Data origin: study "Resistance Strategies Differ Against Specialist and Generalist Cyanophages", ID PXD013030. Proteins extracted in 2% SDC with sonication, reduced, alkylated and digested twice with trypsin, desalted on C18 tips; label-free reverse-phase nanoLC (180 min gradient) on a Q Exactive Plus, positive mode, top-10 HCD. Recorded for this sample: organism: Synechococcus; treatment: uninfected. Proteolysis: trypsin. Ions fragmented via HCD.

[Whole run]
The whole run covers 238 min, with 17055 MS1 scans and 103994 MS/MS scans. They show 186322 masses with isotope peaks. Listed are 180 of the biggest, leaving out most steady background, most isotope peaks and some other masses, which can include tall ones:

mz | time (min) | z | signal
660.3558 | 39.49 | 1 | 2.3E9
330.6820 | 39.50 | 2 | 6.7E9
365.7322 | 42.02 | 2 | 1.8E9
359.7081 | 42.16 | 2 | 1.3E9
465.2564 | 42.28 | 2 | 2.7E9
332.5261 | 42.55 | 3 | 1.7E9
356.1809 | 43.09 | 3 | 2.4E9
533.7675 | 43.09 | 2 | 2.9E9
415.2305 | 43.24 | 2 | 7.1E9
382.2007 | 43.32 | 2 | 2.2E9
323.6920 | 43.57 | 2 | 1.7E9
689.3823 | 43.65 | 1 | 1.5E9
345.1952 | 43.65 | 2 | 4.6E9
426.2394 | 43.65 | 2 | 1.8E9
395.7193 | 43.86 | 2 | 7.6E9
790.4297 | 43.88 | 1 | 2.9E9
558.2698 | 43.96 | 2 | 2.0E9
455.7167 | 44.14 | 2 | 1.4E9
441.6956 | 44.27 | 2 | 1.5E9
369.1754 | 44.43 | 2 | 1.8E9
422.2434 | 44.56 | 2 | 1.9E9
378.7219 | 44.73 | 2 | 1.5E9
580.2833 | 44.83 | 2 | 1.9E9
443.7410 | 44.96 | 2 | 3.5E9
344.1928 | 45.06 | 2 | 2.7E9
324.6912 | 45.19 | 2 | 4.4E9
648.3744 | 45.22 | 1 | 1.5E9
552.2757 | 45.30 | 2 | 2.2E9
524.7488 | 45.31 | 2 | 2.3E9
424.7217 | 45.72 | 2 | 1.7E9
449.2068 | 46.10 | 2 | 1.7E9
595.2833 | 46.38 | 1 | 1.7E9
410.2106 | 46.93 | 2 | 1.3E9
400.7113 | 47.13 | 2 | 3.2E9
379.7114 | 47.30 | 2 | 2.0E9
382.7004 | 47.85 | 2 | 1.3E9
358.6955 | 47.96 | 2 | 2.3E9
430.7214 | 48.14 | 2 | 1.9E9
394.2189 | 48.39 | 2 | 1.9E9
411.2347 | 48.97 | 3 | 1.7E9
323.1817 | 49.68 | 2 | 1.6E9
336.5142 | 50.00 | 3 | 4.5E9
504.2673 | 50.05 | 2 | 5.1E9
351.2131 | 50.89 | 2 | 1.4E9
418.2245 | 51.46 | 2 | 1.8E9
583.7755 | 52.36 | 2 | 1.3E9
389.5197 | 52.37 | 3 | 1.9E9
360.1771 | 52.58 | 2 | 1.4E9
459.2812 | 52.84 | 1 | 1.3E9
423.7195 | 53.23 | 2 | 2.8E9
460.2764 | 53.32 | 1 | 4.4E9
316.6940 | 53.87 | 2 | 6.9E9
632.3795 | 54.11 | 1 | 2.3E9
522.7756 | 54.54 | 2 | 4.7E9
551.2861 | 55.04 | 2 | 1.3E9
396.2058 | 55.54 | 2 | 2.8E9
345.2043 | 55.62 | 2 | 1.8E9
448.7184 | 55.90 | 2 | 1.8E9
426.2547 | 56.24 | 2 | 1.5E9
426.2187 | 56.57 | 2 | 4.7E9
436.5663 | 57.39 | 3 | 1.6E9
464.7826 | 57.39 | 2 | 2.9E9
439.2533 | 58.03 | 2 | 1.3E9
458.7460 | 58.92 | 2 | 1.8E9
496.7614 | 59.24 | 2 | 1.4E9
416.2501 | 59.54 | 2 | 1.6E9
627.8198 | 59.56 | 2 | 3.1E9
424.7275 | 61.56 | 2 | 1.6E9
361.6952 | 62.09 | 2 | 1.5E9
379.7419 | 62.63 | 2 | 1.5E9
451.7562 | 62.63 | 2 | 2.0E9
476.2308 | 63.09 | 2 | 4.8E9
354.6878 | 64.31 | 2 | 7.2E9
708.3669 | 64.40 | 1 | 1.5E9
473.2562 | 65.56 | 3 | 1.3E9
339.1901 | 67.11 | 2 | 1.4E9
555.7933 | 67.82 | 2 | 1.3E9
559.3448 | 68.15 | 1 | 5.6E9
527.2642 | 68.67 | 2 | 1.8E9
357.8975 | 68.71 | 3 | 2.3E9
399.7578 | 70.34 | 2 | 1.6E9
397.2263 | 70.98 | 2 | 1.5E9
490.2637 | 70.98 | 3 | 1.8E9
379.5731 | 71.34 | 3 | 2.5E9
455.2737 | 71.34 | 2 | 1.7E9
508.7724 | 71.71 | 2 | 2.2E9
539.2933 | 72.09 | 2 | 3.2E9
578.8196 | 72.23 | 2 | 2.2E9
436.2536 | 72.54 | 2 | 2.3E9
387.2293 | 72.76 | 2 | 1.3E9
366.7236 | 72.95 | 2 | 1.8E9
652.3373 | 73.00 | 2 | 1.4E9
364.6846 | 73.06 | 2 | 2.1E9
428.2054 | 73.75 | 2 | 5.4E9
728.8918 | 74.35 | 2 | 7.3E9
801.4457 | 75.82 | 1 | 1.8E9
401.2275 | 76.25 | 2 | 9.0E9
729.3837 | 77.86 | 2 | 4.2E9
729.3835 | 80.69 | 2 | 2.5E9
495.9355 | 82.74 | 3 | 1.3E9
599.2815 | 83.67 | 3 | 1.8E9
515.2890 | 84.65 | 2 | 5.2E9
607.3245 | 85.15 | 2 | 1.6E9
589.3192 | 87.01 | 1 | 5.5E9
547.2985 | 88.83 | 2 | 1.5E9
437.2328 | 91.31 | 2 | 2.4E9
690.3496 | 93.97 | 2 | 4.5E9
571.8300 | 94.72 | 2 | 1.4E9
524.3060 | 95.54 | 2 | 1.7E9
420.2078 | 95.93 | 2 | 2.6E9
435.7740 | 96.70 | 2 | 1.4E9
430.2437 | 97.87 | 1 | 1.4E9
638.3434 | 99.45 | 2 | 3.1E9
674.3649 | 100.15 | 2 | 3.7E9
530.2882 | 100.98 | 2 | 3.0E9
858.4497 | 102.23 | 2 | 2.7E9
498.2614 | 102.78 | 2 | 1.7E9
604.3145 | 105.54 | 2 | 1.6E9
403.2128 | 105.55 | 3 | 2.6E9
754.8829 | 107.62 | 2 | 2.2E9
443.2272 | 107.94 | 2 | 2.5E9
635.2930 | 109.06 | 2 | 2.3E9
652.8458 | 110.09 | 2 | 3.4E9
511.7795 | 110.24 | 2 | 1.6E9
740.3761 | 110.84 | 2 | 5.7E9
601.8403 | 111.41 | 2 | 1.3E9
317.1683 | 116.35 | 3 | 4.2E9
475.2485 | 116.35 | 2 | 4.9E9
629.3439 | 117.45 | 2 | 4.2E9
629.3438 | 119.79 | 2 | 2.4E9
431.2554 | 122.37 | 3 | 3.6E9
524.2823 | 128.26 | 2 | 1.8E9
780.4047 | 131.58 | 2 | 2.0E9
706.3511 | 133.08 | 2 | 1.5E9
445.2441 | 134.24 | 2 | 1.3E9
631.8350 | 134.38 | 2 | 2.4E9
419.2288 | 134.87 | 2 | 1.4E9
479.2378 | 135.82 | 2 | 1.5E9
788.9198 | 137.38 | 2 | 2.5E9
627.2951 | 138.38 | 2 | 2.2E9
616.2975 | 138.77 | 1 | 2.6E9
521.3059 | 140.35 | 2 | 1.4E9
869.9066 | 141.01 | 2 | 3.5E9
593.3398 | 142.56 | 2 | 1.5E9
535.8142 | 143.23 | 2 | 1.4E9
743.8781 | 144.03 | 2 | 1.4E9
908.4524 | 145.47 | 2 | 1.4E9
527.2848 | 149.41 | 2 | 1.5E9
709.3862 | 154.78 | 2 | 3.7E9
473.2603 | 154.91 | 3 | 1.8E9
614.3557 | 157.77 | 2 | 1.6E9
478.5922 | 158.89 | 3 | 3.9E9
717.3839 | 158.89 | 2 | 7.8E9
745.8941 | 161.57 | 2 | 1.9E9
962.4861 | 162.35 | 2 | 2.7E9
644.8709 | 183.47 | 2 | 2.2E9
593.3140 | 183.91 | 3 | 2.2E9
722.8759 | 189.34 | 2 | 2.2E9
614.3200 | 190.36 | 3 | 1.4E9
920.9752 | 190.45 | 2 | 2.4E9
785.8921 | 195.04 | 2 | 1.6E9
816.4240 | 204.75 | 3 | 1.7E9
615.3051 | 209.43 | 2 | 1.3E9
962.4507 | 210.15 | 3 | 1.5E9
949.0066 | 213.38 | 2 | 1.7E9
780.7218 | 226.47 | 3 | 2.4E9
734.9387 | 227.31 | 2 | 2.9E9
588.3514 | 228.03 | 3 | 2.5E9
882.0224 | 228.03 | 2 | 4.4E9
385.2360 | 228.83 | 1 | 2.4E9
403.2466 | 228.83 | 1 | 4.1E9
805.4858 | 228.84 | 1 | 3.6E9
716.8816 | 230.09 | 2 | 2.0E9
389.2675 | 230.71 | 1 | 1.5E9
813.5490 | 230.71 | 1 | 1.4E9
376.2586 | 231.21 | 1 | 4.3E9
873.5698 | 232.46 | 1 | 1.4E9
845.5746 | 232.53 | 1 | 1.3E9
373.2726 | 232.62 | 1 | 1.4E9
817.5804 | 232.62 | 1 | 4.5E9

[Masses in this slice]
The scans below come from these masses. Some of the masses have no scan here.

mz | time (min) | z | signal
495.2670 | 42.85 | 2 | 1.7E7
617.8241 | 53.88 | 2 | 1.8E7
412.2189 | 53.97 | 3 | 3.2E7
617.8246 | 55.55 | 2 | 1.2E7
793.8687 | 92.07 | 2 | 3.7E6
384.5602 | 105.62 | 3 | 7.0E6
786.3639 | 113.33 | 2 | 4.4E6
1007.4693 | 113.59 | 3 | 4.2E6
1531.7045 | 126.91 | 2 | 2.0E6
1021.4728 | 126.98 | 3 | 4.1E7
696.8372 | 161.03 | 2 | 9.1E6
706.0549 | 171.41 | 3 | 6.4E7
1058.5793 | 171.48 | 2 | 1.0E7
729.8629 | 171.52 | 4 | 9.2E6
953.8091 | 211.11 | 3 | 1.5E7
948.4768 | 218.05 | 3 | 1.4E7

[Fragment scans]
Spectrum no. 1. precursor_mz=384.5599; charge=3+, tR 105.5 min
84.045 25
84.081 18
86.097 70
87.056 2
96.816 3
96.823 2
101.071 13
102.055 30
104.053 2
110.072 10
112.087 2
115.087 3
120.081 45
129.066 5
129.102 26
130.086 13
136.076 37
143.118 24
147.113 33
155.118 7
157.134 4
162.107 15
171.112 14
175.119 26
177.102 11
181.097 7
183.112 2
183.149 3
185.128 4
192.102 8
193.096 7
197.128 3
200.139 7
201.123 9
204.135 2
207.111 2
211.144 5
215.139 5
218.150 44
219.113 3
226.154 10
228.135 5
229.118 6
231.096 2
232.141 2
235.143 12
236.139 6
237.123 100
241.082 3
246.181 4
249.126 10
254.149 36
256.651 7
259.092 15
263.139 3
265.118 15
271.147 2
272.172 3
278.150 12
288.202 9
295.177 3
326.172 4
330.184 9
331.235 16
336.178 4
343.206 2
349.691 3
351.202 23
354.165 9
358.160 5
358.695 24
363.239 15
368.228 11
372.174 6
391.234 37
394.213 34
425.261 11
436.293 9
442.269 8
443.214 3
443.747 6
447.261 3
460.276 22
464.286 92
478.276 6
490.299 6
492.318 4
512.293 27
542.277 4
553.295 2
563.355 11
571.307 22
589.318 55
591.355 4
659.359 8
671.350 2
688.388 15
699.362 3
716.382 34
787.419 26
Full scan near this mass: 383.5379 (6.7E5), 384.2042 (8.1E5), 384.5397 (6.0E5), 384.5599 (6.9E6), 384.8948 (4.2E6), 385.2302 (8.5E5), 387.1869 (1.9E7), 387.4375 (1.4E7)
Leading candidate: unknown

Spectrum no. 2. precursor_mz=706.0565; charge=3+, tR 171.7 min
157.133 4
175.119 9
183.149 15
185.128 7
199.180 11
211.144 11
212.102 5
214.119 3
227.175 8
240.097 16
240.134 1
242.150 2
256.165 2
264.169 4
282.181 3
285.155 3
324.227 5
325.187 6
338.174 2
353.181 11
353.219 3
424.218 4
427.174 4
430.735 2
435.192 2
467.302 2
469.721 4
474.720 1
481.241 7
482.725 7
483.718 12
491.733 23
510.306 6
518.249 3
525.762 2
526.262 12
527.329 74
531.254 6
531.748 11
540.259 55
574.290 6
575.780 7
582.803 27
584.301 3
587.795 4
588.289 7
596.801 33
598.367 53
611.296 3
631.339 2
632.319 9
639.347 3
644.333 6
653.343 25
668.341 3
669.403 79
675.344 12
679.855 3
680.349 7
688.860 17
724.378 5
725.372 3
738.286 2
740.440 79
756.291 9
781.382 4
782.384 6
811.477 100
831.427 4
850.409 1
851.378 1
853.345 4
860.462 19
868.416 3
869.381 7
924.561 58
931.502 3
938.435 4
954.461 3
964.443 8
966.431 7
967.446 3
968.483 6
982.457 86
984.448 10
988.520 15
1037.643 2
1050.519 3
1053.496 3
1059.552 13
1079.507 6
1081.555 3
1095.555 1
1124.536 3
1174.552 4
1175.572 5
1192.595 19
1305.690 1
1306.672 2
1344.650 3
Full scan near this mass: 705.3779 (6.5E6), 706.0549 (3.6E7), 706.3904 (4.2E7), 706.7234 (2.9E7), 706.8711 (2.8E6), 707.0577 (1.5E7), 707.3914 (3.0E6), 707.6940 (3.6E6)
Leading candidate: LLSGGHDSTNPLLAAAAPLAAR
How sure: very strong, 98%
Fragment annotation:
- internal LA-CO, 157.133
- y(1), 175.119
- internal PL-CO, 183.149
- internal LA, 185.128
- a(2), 199.180
- internal PL, 211.144
- internal NP, 212.102
- internal AAA, 214.119
- b(2), 227.175
- internal AAP, 240.134
- internal LAA, 256.165
- y(5)++, 264.169
- internal APL, 282.181
- internal AAAA, 285.155
- internal PLL, 324.227
- internal NPL, 325.187
- b(4)-H2O, 353.219
- b(10)-H2O++, 482.725
- b(10)++, 491.733
- y(5)-NH3, 510.306
- y(5), 527.329
- b(11)-H2O++, 531.254
- b(11)-NH3++, 531.748
- b(11)++, 540.259
- b(12)-H2O++, 587.795
- b(12)-NH3++, 588.289
- b(12)++, 596.801
- y(6), 598.367
- b(13)-H2O++, 644.333
- b(13)++, 653.343
- y(7), 669.403
- b(14)-H2O++, 679.855
- b(14)++, 688.860
- b(15)++, 724.378
- y(8), 740.440
- y(9), 811.477
- b(9)-H2O, 850.409
- b(9), 868.416
- y(10), 924.561
- a(10), 954.461
- b(10)-H2O, 964.443
- b(10), 982.457
- y(11), 1037.643
- b(11), 1079.507
- b(12)-NH3, 1175.572
- b(12), 1192.595

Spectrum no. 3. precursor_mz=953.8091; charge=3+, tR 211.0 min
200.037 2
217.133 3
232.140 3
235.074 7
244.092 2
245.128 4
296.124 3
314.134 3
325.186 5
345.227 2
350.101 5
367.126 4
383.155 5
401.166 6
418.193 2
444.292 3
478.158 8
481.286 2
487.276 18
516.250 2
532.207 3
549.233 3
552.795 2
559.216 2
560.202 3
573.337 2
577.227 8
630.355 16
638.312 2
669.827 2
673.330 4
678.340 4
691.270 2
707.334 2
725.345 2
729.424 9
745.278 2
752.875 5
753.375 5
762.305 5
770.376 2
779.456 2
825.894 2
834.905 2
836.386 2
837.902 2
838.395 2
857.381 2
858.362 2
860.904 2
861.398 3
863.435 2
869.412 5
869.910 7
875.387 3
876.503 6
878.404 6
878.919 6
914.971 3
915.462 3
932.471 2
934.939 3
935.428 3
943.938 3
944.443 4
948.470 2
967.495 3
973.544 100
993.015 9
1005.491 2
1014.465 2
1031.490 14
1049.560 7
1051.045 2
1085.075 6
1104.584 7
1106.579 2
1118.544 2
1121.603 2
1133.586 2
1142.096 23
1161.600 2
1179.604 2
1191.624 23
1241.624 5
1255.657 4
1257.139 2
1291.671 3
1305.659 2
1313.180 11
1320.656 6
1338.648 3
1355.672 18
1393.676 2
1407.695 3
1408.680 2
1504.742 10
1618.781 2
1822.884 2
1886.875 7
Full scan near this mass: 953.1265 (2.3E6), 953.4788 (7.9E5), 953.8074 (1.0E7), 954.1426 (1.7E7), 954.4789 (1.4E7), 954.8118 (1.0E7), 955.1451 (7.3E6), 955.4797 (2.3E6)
Leading candidate: SM[+15.9949]DQVNALRPLNPSESMPFVGEVLGR
How sure: very strong, 99%
Fragment annotation:
- internal PF-CO, 217.133
- y(2), 232.140
- b(2), 235.074
- internal DQ, 244.092
- internal PF, 245.128
- internal PSE-H2O, 296.124
- internal PSE, 314.134
- internal PLN, 325.186
- y(3), 345.227
- b(3), 350.101
- internal PSES, 401.166
- y(4), 444.292
- b(4), 478.158
- internal RPLN, 481.286
- y(9)++, 487.276
- b(9)++, 516.250
- internal PSESM, 532.207
- a(5), 549.233
- y(10)++, 552.795
- b(5)-H2O, 559.216
- b(5)-NH3, 560.202
- y(5), 573.337
- b(5), 577.227
- y(6), 630.355
- internal PLNPSE, 638.312
- b(12)-NH3++, 669.827
- b(12)++, 678.340
- b(6), 691.270
- y(7), 729.424
- b(7)-NH3, 745.278
- y(14)++, 752.875
- y(14)++ isotope, 753.375
- b(7), 762.305
- b(14)++, 770.376
- b(15)-H2O++, 825.894
- b(15)++, 834.905
- b(8)-H2O, 857.381
- b(8)-NH3, 858.362
- b(16)-H2O++, 869.412
- b(16)-NH3++, 869.910
- b(8), 875.387
- y(17)++, 914.971
- precursor-CH4SO+++, 932.471
- b(17)-H2O++, 934.939
- b(17)-NH3++, 935.428
- b(17)++, 943.938
- b(17)++ isotope, 944.443
- b(9)-CH4SO, 967.495
- y(9), 973.544
- y(18)++, 993.015
- b(9)-NH3, 1014.465
- b(9), 1031.490
- y(19)++, 1049.560
- y(20)++, 1085.075
- y(10), 1104.584
- y(21)-NH3++, 1133.586
- y(21)++, 1142.096
- y(11), 1191.624
- b(11), 1241.624
- y(23)++, 1255.657
- b(12)-CH4SO, 1291.671
- y(24)++, 1313.180
- y(12), 1320.656
- b(12)-NH3, 1338.648
- b(12), 1355.672
- y(13), 1407.695
- y(14), 1504.742
- y(15), 1618.781
- b(17), 1886.875

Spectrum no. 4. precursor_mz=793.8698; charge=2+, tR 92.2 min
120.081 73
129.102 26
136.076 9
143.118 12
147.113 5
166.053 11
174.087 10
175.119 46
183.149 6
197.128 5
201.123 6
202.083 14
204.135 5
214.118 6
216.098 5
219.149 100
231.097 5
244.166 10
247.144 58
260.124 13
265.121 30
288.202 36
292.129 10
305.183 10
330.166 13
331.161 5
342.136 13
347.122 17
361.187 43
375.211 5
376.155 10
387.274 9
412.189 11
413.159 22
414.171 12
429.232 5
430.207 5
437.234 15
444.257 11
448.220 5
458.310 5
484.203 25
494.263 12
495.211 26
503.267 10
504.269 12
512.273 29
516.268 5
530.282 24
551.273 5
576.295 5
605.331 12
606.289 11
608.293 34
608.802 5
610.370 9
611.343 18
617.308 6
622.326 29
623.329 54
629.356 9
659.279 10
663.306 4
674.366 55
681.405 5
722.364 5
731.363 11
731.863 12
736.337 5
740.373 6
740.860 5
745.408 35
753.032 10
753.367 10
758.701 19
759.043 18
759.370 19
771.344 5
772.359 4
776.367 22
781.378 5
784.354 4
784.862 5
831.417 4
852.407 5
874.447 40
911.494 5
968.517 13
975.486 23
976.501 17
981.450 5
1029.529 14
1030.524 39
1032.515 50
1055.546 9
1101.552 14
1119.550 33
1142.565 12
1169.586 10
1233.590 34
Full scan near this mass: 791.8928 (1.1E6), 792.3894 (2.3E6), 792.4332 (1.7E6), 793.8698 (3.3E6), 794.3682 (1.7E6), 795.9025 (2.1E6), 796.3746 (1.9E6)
Leading candidate: FVNSGTEAC[+57.0215]M[+31.9898]AVLR
How sure: strong, 90%
Fragment annotation:
- F immonium, 120.081
- y(1), 175.119
- a(2), 219.149
- b(2), 247.144
- y(2), 288.202
- b(3), 361.187
- y(3), 387.274
- b(4)-H2O, 430.207
- b(4), 448.220
- y(4), 458.310
- b(6), 606.289
- y(6), 781.378
- precursor-H2O++, 784.862
- y(7), 852.407
- y(8), 981.450

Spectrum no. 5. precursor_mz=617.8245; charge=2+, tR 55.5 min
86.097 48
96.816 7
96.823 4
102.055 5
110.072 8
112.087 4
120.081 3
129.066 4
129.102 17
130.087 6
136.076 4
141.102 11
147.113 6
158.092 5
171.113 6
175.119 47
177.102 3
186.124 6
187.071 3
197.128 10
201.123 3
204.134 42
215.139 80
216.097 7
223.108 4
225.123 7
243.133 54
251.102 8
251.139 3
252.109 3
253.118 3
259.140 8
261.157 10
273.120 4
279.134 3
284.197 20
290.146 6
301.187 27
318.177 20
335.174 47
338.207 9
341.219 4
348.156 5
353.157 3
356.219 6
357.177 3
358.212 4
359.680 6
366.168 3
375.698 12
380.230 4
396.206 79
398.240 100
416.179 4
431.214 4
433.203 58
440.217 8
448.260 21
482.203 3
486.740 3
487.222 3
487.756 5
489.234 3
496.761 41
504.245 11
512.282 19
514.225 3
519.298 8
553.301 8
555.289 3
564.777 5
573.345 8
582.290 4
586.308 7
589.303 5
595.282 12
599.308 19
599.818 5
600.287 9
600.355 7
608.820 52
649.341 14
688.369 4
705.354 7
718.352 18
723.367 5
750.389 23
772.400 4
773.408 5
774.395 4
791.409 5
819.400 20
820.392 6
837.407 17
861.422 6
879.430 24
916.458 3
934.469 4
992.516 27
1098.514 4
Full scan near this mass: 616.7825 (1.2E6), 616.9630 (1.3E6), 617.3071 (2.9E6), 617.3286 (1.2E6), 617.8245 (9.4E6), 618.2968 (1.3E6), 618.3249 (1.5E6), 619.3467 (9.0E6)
Leading candidate: unknown

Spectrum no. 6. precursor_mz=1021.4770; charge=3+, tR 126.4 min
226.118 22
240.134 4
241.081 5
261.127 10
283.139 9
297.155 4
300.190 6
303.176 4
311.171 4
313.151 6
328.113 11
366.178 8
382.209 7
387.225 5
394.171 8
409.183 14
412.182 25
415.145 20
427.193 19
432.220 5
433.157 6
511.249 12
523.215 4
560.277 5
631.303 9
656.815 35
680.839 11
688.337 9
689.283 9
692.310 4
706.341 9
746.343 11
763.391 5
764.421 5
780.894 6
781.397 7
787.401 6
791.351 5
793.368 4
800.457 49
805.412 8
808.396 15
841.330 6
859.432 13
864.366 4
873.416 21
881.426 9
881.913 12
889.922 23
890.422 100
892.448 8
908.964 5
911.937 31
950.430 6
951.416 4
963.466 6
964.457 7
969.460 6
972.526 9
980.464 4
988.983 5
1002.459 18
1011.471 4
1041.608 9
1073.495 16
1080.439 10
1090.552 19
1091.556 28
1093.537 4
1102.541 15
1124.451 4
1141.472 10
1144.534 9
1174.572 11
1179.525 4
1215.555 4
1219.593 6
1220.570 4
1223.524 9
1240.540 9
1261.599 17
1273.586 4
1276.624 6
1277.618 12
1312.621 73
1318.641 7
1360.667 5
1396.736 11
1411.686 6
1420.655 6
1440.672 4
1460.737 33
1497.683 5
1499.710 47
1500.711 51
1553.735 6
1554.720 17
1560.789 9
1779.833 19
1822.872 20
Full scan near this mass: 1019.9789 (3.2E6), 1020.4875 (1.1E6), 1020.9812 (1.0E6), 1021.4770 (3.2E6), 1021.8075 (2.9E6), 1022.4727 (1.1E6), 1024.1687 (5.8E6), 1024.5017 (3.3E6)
Leading candidate: [+42.0106]-TDSSPQSNPNAVPGAADVPAAAEGQQQEQR
How sure: very strong, 99%
Fragment annotation:
- internal PGA, 226.118
- internal PAA, 240.134
- b(2)-H2O, 241.081
- internal PNA, 283.139
- internal PGAA, 297.155
- y(2), 303.176
- internal PAAA, 311.171
- internal SPQ, 313.151
- b(3)-H2O, 328.113
- internal PNAV, 382.209
- internal PGAAD, 412.182
- b(4)-H2O, 415.145
- internal PQSN, 427.193
- y(3), 432.220
- b(4), 433.157
- internal PGAADV, 511.249
- y(4), 560.277
- y(12)++, 656.815
- y(5), 688.337
- y(13)++, 706.341
- b(8)-H2O, 841.330
- y(7), 873.416
- y(18)++, 911.937
- y(8), 1002.459
- y(9), 1073.495
- y(22)-H2O++, 1093.537
- y(22)++, 1102.541
- b(11)-NH3, 1124.451
- b(11), 1141.472
- y(10), 1144.534
- b(12)-NH3, 1223.524
- b(12), 1240.540
- y(12), 1312.621
- y(13), 1411.686
- y(18), 1822.872

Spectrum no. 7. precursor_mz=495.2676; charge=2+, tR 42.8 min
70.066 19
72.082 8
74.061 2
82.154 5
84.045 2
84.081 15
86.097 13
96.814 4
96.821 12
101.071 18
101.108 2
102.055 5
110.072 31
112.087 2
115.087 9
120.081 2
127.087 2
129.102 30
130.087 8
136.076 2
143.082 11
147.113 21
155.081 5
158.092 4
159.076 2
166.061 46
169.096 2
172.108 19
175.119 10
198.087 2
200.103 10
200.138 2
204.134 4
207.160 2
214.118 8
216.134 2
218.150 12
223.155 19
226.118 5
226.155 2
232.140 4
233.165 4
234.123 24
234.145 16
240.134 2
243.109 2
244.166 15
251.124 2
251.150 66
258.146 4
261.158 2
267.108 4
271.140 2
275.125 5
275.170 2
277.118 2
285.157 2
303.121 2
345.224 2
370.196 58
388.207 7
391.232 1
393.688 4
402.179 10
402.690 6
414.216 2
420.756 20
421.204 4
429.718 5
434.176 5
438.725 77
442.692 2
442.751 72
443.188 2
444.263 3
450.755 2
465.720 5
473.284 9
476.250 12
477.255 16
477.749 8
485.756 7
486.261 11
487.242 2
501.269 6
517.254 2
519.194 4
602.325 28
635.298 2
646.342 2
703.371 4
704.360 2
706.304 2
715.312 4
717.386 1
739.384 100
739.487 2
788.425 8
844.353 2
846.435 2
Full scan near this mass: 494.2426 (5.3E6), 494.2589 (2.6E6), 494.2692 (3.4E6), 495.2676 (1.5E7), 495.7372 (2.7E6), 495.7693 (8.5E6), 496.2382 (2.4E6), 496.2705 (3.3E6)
Leading candidate: IHHEQLGR
How sure: very strong, 99%
Fragment annotation:
- E-H2O immonium, 84.045
- L/I immonium, 86.097
- Q immonium, 101.071
- E immonium, 102.055
- H immonium, 110.072
- R-NH3 immonium, 112.087
- y(1)-NH3, 158.092
- y(1), 175.119
- a(2), 223.155
- y(2), 232.140
- b(2), 251.150
- internal HE, 267.108
- internal HH, 275.125
- y(3), 345.224
- y(6)++, 370.196
- b(3), 388.207
- y(7)-H2O++, 429.718
- y(7)++, 438.725
- y(4), 473.284
- precursor-H2O++, 486.261
- b(4), 517.254
- y(5), 602.325
- y(6), 739.384

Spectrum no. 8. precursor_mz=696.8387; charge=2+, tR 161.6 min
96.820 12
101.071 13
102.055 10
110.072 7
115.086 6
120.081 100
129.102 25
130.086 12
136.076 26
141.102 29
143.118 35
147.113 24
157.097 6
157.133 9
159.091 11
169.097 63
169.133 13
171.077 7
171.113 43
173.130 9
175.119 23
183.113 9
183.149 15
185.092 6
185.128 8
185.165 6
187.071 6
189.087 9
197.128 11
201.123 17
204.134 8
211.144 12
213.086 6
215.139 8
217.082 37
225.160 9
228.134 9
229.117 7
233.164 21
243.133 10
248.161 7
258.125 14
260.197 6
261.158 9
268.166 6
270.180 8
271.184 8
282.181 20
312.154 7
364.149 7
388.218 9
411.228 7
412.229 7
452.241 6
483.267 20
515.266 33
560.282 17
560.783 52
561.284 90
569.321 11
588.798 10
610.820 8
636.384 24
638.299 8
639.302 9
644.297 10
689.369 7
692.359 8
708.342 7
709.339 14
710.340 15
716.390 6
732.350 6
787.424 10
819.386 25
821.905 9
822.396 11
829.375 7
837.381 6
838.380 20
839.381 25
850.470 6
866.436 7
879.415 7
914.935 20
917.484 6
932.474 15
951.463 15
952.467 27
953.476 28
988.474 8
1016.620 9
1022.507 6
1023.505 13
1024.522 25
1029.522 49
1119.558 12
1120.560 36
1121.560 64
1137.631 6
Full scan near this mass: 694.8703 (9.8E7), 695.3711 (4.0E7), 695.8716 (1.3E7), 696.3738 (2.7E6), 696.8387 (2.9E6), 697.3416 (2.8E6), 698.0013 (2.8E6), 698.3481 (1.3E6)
Leading candidate: TDFPLSTSSFYK
How sure: very strong, 99%
Fragment annotation:
- F immonium, 120.081
- y(1)-H2O, 129.102
- y(1)-NH3, 130.086
- Y immonium, 136.076
- y(1), 147.113
- a(2), 189.087
- b(2), 217.082
- b(3), 364.149
- y(9)++, 515.266
- y(10)++, 588.798
- y(6), 732.350
- y(7), 819.386
- y(8), 932.474
- y(9), 1029.522

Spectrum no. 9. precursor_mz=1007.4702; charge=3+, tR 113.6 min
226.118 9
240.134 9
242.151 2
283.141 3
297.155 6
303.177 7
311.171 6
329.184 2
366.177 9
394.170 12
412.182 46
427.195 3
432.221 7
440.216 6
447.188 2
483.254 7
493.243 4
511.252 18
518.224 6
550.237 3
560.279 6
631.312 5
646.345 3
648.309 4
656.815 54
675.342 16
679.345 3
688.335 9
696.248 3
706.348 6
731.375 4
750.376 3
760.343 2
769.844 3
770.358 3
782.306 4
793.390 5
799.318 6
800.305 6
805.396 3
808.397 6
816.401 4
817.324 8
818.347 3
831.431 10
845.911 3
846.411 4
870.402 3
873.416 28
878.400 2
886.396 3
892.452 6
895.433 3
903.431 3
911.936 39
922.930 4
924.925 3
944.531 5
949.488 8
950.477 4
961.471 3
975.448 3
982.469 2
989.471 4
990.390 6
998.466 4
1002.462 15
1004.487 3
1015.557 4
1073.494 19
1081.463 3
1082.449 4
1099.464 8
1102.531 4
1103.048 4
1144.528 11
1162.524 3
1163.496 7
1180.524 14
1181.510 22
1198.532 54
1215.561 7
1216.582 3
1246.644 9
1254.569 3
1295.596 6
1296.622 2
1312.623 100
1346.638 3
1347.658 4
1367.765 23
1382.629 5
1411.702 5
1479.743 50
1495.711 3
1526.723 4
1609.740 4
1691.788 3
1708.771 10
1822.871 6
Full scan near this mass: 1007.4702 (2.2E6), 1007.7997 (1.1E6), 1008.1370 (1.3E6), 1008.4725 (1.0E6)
Against scan 6, the neutral mass is about 42.02 Da lighter. Recurring here: that scan's y(10), y(12), y(12)++, y(13), y(13)++, y(18), y(18)++ and y(22)++. Shifted by that mass: scan 6's b(11) to 1099.464, b(12) to 1198.532.
Leading candidate: TDSSPQSNPNAVPGAADVPAAAEGQQQEQR
How sure: very strong, 99%
Fragment annotation:
- internal PQ, 226.118
- internal PAA, 240.134
- internal PNA, 283.141
- internal PGAA, 297.155
- y(2), 303.177
- internal PAAA, 311.171
- internal PGAAD, 412.182
- internal PQSN, 427.195
- y(3), 432.221
- internal PAAAE, 440.216
- internal PGAADV, 511.252
- y(4), 560.279
- y(12)-NH3++, 648.309
- y(12)++, 656.815
- y(5), 688.335
- y(13)++, 706.348
- b(8)-H2O, 799.318
- b(8)-NH3, 800.305
- y(6), 816.401
- b(8), 817.324
- y(7), 873.416
- y(18)-NH3++, 903.431
- y(18)++, 911.936
- y(19)++, 961.471
- y(8), 1002.462
- y(9), 1073.494
- b(11)-H2O, 1081.463
- b(11)-NH3, 1082.449
- b(11), 1099.464
- y(22)++, 1102.531
- y(10), 1144.528
- b(12)-H2O, 1180.524
- b(12)-NH3, 1181.510
- b(12), 1198.532
- y(11), 1215.561
- b(13), 1295.596
- y(12), 1312.623
- y(13), 1411.702
- y(14), 1526.723
- b(18), 1708.771
- y(18), 1822.871

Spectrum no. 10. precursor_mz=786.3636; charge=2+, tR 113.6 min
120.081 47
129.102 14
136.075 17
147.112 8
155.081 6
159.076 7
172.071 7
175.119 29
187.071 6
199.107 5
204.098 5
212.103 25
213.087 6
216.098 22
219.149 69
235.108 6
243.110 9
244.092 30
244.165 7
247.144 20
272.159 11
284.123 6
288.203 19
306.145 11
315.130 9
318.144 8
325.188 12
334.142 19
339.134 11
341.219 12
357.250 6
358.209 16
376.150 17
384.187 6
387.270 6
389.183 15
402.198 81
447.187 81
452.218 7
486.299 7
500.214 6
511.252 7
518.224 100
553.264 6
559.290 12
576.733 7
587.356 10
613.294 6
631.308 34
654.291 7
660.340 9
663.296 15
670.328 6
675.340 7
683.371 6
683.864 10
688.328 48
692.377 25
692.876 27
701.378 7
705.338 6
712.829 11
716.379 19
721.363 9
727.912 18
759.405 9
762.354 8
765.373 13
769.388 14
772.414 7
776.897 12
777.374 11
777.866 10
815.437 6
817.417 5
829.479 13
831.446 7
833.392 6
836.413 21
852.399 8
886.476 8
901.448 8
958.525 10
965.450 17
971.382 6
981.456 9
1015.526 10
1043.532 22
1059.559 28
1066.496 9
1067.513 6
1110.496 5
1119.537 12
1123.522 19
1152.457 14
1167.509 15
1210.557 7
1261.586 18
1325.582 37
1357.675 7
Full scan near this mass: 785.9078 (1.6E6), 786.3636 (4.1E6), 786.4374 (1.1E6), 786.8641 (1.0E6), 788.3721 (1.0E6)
Relative to scan 4, the neutral mass is about 15.01 Da lighter. The peaks in common include scan 4's b(2), y(1), y(2) and y(3).
Leading candidate: FVN[+0.9840]SGTEAC[+57.0215]M[+15.9949]AVLR
How sure: very strong, 99%
Fragment annotation:
- F immonium, 120.081
- y(1), 175.119
- a(2), 219.149
- b(2), 247.144
- y(2), 288.203
- y(3), 387.270
- y(10)-H2O++, 553.264
- y(12)-H2O++, 654.291
- y(12)++, 663.296
- y(6)-CH4SO, 701.378
- y(13)++, 712.829
- y(6), 765.373
- y(7)-CH4SO, 772.414
- y(7), 836.413
- y(8), 965.450
- y(9), 1066.496
- y(10), 1123.522
- y(11), 1210.557
- y(12)-CH4SO, 1261.586
- y(12), 1325.582

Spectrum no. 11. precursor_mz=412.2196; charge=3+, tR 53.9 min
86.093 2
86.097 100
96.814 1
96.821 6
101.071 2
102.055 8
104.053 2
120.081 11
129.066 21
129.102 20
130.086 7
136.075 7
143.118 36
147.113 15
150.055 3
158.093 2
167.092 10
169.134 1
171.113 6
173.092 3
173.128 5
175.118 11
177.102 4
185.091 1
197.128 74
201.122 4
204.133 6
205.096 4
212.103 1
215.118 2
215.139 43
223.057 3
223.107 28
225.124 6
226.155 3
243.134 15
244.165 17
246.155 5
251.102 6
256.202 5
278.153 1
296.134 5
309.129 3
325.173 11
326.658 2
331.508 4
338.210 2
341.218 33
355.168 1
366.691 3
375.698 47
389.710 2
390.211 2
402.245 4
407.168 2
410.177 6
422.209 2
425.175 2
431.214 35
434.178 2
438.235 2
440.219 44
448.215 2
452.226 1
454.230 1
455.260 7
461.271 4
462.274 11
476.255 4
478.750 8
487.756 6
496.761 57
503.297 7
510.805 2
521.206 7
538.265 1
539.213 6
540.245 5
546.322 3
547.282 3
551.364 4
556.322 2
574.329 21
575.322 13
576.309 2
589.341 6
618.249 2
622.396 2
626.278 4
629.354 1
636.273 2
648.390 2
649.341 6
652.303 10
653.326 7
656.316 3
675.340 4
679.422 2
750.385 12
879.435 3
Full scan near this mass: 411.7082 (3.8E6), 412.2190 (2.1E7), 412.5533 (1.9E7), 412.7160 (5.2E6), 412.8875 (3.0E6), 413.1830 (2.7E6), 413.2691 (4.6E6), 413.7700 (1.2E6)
Leading candidate: EILETH[+57.0215]NPPK
How sure: strong, 90%
Fragment annotation:
- L/I immonium, 86.097
- a(1), 102.055
- y(1)-H2O, 129.102
- y(1)-NH3, 130.086
- y(1), 147.113
- y(3)++, 171.113
- internal NP, 212.103
- a(2), 215.139
- b(2)-H2O, 225.124
- y(2)-H2O, 226.155
- b(2), 243.134
- y(2), 244.165
- internal TH[+57.0215], 296.134
- internal H[+57.0215]N, 309.129
- y(5)++, 325.173
- y(8)+++, 331.508
- b(3)-H2O, 338.210
- y(3), 341.218
- y(6)-H2O++, 366.691
- y(6)++, 375.698
- internal ETH[+57.0215]-H2O, 407.168
- internal TH[+57.0215]N, 410.177
- internal ETH[+57.0215], 425.175
- y(7)-H2O++, 431.214
- y(4)-NH3, 438.235
- y(7)++, 440.219
- y(4), 455.260
- y(8)-H2O++, 487.756
- y(8)++, 496.761
- internal LETH[+57.0215], 538.265
- y(5), 649.341
- y(6), 750.385
- y(7), 879.435

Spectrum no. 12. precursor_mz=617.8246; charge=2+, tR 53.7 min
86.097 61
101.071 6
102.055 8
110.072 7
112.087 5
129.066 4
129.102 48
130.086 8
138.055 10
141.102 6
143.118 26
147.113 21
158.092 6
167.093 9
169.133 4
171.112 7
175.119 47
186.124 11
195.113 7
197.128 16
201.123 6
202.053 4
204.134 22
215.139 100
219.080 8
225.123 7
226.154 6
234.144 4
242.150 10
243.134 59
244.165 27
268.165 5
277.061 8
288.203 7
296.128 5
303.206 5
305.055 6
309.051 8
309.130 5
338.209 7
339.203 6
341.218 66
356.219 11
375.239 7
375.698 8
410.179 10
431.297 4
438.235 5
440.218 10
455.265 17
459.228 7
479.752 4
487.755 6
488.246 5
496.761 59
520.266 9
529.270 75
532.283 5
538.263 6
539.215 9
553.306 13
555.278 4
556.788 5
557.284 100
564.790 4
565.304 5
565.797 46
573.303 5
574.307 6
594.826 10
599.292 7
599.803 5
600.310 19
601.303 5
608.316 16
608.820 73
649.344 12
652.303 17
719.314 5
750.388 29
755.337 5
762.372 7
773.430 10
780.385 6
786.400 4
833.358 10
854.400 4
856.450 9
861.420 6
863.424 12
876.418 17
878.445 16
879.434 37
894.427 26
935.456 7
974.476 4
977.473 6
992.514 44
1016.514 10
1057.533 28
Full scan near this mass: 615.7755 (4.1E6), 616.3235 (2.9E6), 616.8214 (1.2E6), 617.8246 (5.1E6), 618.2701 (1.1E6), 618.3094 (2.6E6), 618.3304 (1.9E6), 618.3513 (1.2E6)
Same neutral mass as scan 11, in a different charge state and at about the same time. Recurring here: scan 11's y(3), y(4), y(5), y(6), y(6)++, y(7), y(7)++ and y(8)++.
Leading candidate: EILETH[+57.0215]NPPK
How sure: strong, 90%
Fragment annotation:
- L/I immonium, 86.097
- a(1), 102.055
- H immonium, 110.072
- y(1)-H2O, 129.102
- y(1)-NH3, 130.086
- y(1), 147.113
- internal PP, 195.113
- a(2), 215.139
- b(2)-H2O, 225.123
- y(2)-H2O, 226.154
- b(2), 243.134
- y(2), 244.165
- internal H[+57.0215]N, 309.130
- b(3)-H2O, 338.209
- y(3), 341.218
- b(3), 356.219
- y(6)++, 375.698
- internal TH[+57.0215]N, 410.179
- y(4)-NH3, 438.235
- y(7)++, 440.218
- y(4), 455.265
- y(8)-H2O++, 487.755
- y(8)-NH3++, 488.246
- y(8)++, 496.761
- internal LETH[+57.0215], 538.263
- y(9)++, 553.306
- precursor-H2O++, 608.820
- y(5), 649.344
- y(6), 750.388
- b(6)-H2O, 762.372
- b(6), 780.385
- y(7)-H2O, 861.420
- b(7)-H2O, 876.418
- y(7), 879.434
- b(7), 894.427
- y(8), 992.514

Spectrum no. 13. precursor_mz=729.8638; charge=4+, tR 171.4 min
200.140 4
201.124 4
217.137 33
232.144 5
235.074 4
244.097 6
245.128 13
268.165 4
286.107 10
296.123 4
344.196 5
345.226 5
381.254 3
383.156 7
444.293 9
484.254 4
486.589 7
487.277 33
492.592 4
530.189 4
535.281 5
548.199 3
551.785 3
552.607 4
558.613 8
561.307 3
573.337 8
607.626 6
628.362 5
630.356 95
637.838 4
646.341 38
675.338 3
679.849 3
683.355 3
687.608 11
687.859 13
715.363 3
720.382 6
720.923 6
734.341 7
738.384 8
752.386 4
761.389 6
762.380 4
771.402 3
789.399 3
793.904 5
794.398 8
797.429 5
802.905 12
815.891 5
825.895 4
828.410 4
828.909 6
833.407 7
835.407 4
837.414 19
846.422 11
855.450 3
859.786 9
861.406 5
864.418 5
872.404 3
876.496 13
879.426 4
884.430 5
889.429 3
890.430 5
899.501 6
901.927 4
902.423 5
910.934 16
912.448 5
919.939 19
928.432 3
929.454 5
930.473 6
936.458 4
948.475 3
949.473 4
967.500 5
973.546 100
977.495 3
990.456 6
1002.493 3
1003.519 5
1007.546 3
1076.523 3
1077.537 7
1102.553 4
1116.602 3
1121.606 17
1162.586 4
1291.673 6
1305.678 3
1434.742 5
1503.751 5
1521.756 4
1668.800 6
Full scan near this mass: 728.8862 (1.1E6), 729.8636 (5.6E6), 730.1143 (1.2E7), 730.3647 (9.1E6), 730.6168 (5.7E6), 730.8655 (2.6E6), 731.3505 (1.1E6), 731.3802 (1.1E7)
Leading candidate: SMDQVNALRPLNPSE[+57.0215]SM[+15.9949]PFVGEVLGR
How sure: very weak, 25%
Could also be: SM[+15.9949]DQVNALRPLNPSE[+57.0215]SMPFVGEVLGR, very weak, 5%; [+57.0215]-SMDQVNALRPLNPSESM[+15.9949]PFVGEVLGR, very weak, 5%
These differ only in where the modification sits.
Fragment annotation (top candidate):
- y(2), 232.144
- internal SM[+15.9949], 235.074
- internal PF, 245.128
- internal PFV, 344.196
- y(3), 345.226
- y(4), 444.293
- y(9)++, 487.277
- y(10)-H2O++, 551.785
- y(5), 573.337
- y(6), 630.356
- b(14)++, 762.380
- y(14)++, 789.399
- y(15)-H2O++, 837.414
- y(15)++, 846.422
- y(8), 876.496
- b(16)-NH3++, 890.430
- y(9), 973.546
- y(19)-NH3++, 1077.537
- y(10)-H2O, 1102.553
- y(20)++, 1121.606

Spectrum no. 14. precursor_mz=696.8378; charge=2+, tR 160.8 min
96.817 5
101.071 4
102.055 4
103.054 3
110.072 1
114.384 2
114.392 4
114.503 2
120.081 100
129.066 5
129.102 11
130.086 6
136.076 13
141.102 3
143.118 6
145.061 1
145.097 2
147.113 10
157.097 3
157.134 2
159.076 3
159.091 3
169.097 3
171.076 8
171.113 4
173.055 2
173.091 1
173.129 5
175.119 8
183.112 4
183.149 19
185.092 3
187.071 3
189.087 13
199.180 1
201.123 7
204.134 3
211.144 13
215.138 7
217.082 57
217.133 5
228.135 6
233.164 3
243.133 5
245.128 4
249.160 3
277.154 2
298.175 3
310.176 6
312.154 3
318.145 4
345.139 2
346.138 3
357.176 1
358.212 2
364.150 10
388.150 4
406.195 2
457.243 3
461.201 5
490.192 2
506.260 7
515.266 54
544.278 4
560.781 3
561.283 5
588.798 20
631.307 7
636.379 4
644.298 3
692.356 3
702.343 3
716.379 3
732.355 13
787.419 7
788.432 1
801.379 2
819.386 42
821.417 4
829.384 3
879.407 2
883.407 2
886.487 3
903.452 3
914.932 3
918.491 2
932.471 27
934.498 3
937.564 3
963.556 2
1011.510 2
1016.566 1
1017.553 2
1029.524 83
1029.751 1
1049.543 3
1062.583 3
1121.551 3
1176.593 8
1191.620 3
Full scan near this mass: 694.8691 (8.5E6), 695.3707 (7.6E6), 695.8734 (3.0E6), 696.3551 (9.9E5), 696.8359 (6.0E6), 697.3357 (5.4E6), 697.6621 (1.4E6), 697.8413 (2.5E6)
The same precursor as scan 8. Shared peaks include scan 8's b(3), y(1), y(6), y(7), y(8), y(9), y(9)++ and y(10)++.
Leading candidate: TDFPLSTSSFYK
How sure: very strong, 99%
Fragment annotation:
- F immonium, 120.081
- y(1)-H2O, 129.102
- y(1)-NH3, 130.086
- Y immonium, 136.076
- y(1), 147.113
- internal LS-CO, 173.129
- internal LS-H2O, 183.112
- internal PL-CO, 183.149
- a(2), 189.087
- internal LS, 201.123
- internal PL, 211.144
- b(2), 217.082
- internal FP-CO, 217.133
- internal FP, 245.128
- internal PLS, 298.175
- y(2), 310.176
- b(3)-H2O, 346.138
- internal FPL, 358.212
- b(3), 364.150
- y(3), 457.243
- b(4), 461.201
- y(9)-H2O++, 506.260
- y(9)++, 515.266
- y(4), 544.278
- y(10)++, 588.798
- y(5), 631.307
- y(6), 732.355
- y(7)-H2O, 801.379
- y(7), 819.386
- y(8), 932.471
- y(9)-H2O, 1011.510
- y(9), 1029.524
- y(10), 1176.593

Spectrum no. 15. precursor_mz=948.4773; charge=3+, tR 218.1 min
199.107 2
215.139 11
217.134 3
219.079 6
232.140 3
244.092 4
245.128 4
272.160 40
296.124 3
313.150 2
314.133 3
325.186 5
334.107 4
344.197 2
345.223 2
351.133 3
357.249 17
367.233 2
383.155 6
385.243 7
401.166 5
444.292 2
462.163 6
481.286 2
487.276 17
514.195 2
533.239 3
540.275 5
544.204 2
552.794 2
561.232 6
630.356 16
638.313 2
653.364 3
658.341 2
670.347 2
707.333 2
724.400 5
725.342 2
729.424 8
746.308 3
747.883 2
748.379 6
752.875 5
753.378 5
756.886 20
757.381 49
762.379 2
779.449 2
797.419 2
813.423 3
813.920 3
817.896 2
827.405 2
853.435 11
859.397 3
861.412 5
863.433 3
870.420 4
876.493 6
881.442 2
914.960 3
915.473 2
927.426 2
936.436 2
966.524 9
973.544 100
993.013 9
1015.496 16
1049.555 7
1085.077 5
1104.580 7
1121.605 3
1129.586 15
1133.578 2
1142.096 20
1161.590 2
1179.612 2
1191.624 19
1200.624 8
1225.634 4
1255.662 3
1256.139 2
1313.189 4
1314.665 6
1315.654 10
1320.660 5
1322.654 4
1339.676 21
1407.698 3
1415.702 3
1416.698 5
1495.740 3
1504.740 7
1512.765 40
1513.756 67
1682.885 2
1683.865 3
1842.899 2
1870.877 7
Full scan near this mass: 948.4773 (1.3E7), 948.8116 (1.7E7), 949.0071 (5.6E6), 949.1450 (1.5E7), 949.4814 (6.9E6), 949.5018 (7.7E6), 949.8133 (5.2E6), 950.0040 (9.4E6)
Against scan 3, the neutral mass is about 16.00 Da lighter. Recurring here: scan 3's y(14), y(14)++, y(17)++, y(18)++, y(19)++, y(20)++, y(21)++ and y(23)++. Moved by the same mass: that scan's b(2) to 219.079, b(3) to 334.107, b(4) to 462.163, b(5) to 561.232, b(7) to 746.308.
Leading candidate: SMDQVNALRPLNPSESMPFVGEVLGR
How sure: very strong, 99%
Fragment annotation:
- internal PF-CO, 217.134
- b(2), 219.079
- y(2), 232.140
- internal DQ, 244.092
- internal PF, 245.128
- internal PSE-H2O, 296.124
- internal PSE, 314.133
- internal PLN, 325.186
- b(3), 334.107
- internal PFV, 344.197
- y(3), 345.223
- internal PSES, 401.166
- y(4), 444.292
- b(4), 462.163
- internal RPLN, 481.286
- y(9)++, 487.276
- a(5), 533.239
- b(5)-NH3, 544.204
- y(10)++, 552.794
- b(5), 561.232
- y(6), 630.356
- internal PLNPSE, 638.313
- b(12)++, 670.347
- y(7), 729.424
- b(7), 746.308
- y(14)++, 752.875
- b(14)-H2O++, 753.378
- b(14)++, 762.379
- b(15)-H2O++, 817.896
- b(8), 859.397
- b(16)-H2O++, 861.412
- b(16)++, 870.420
- y(8), 876.493
- y(17)++, 914.960
- b(17)-NH3++, 927.426
- y(9), 973.544
- y(18)++, 993.013
- b(9), 1015.496
- y(19)++, 1049.555
- y(20)++, 1085.077
- y(10), 1104.580
- y(21)-NH3++, 1133.578
- y(21)++, 1142.096
- y(11), 1191.624
- b(11), 1225.634
- y(23)++, 1255.662
- y(12), 1320.660
- b(12)-NH3, 1322.654
- b(12), 1339.676
- y(13), 1407.698
- y(14), 1504.740
- b(17), 1870.877

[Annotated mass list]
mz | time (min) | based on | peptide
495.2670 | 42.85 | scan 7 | IHHEQLGR
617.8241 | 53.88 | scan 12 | EILETH[+57.0215]NPPK
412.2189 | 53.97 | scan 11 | EILETH[+57.0215]NPPK
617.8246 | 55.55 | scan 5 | unknown
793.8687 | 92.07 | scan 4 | FVNSGTEAC[+57.0215]M[+31.9898]AVLR
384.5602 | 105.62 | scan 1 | unknown
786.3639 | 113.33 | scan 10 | FVN[+0.9840]SGTEAC[+57.0215]M[+15.9949]AVLR
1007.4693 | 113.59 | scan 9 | TDSSPQSNPNAVPGAADVPAAAEGQQQEQR
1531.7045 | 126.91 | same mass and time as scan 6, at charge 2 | [+42.0106]-TDSSPQSNPNAVPGAADVPAAAEGQQQEQR
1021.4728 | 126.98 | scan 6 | [+42.0106]-TDSSPQSNPNAVPGAADVPAAAEGQQQEQR
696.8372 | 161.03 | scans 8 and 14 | TDFPLSTSSFYK
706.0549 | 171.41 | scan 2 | LLSGGHDSTNPLLAAAAPLAAR
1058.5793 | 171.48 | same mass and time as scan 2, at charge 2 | LLSGGHDSTNPLLAAAAPLAAR
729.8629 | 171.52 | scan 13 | SMDQVNALRPLNPSE[+57.0215]SM[+15.9949]PFVGEVLGR (only a guess)
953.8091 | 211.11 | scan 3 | SM[+15.9949]DQVNALRPLNPSESMPFVGEVLGR
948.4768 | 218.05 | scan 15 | SMDQVNALRPLNPSESMPFVGEVLGR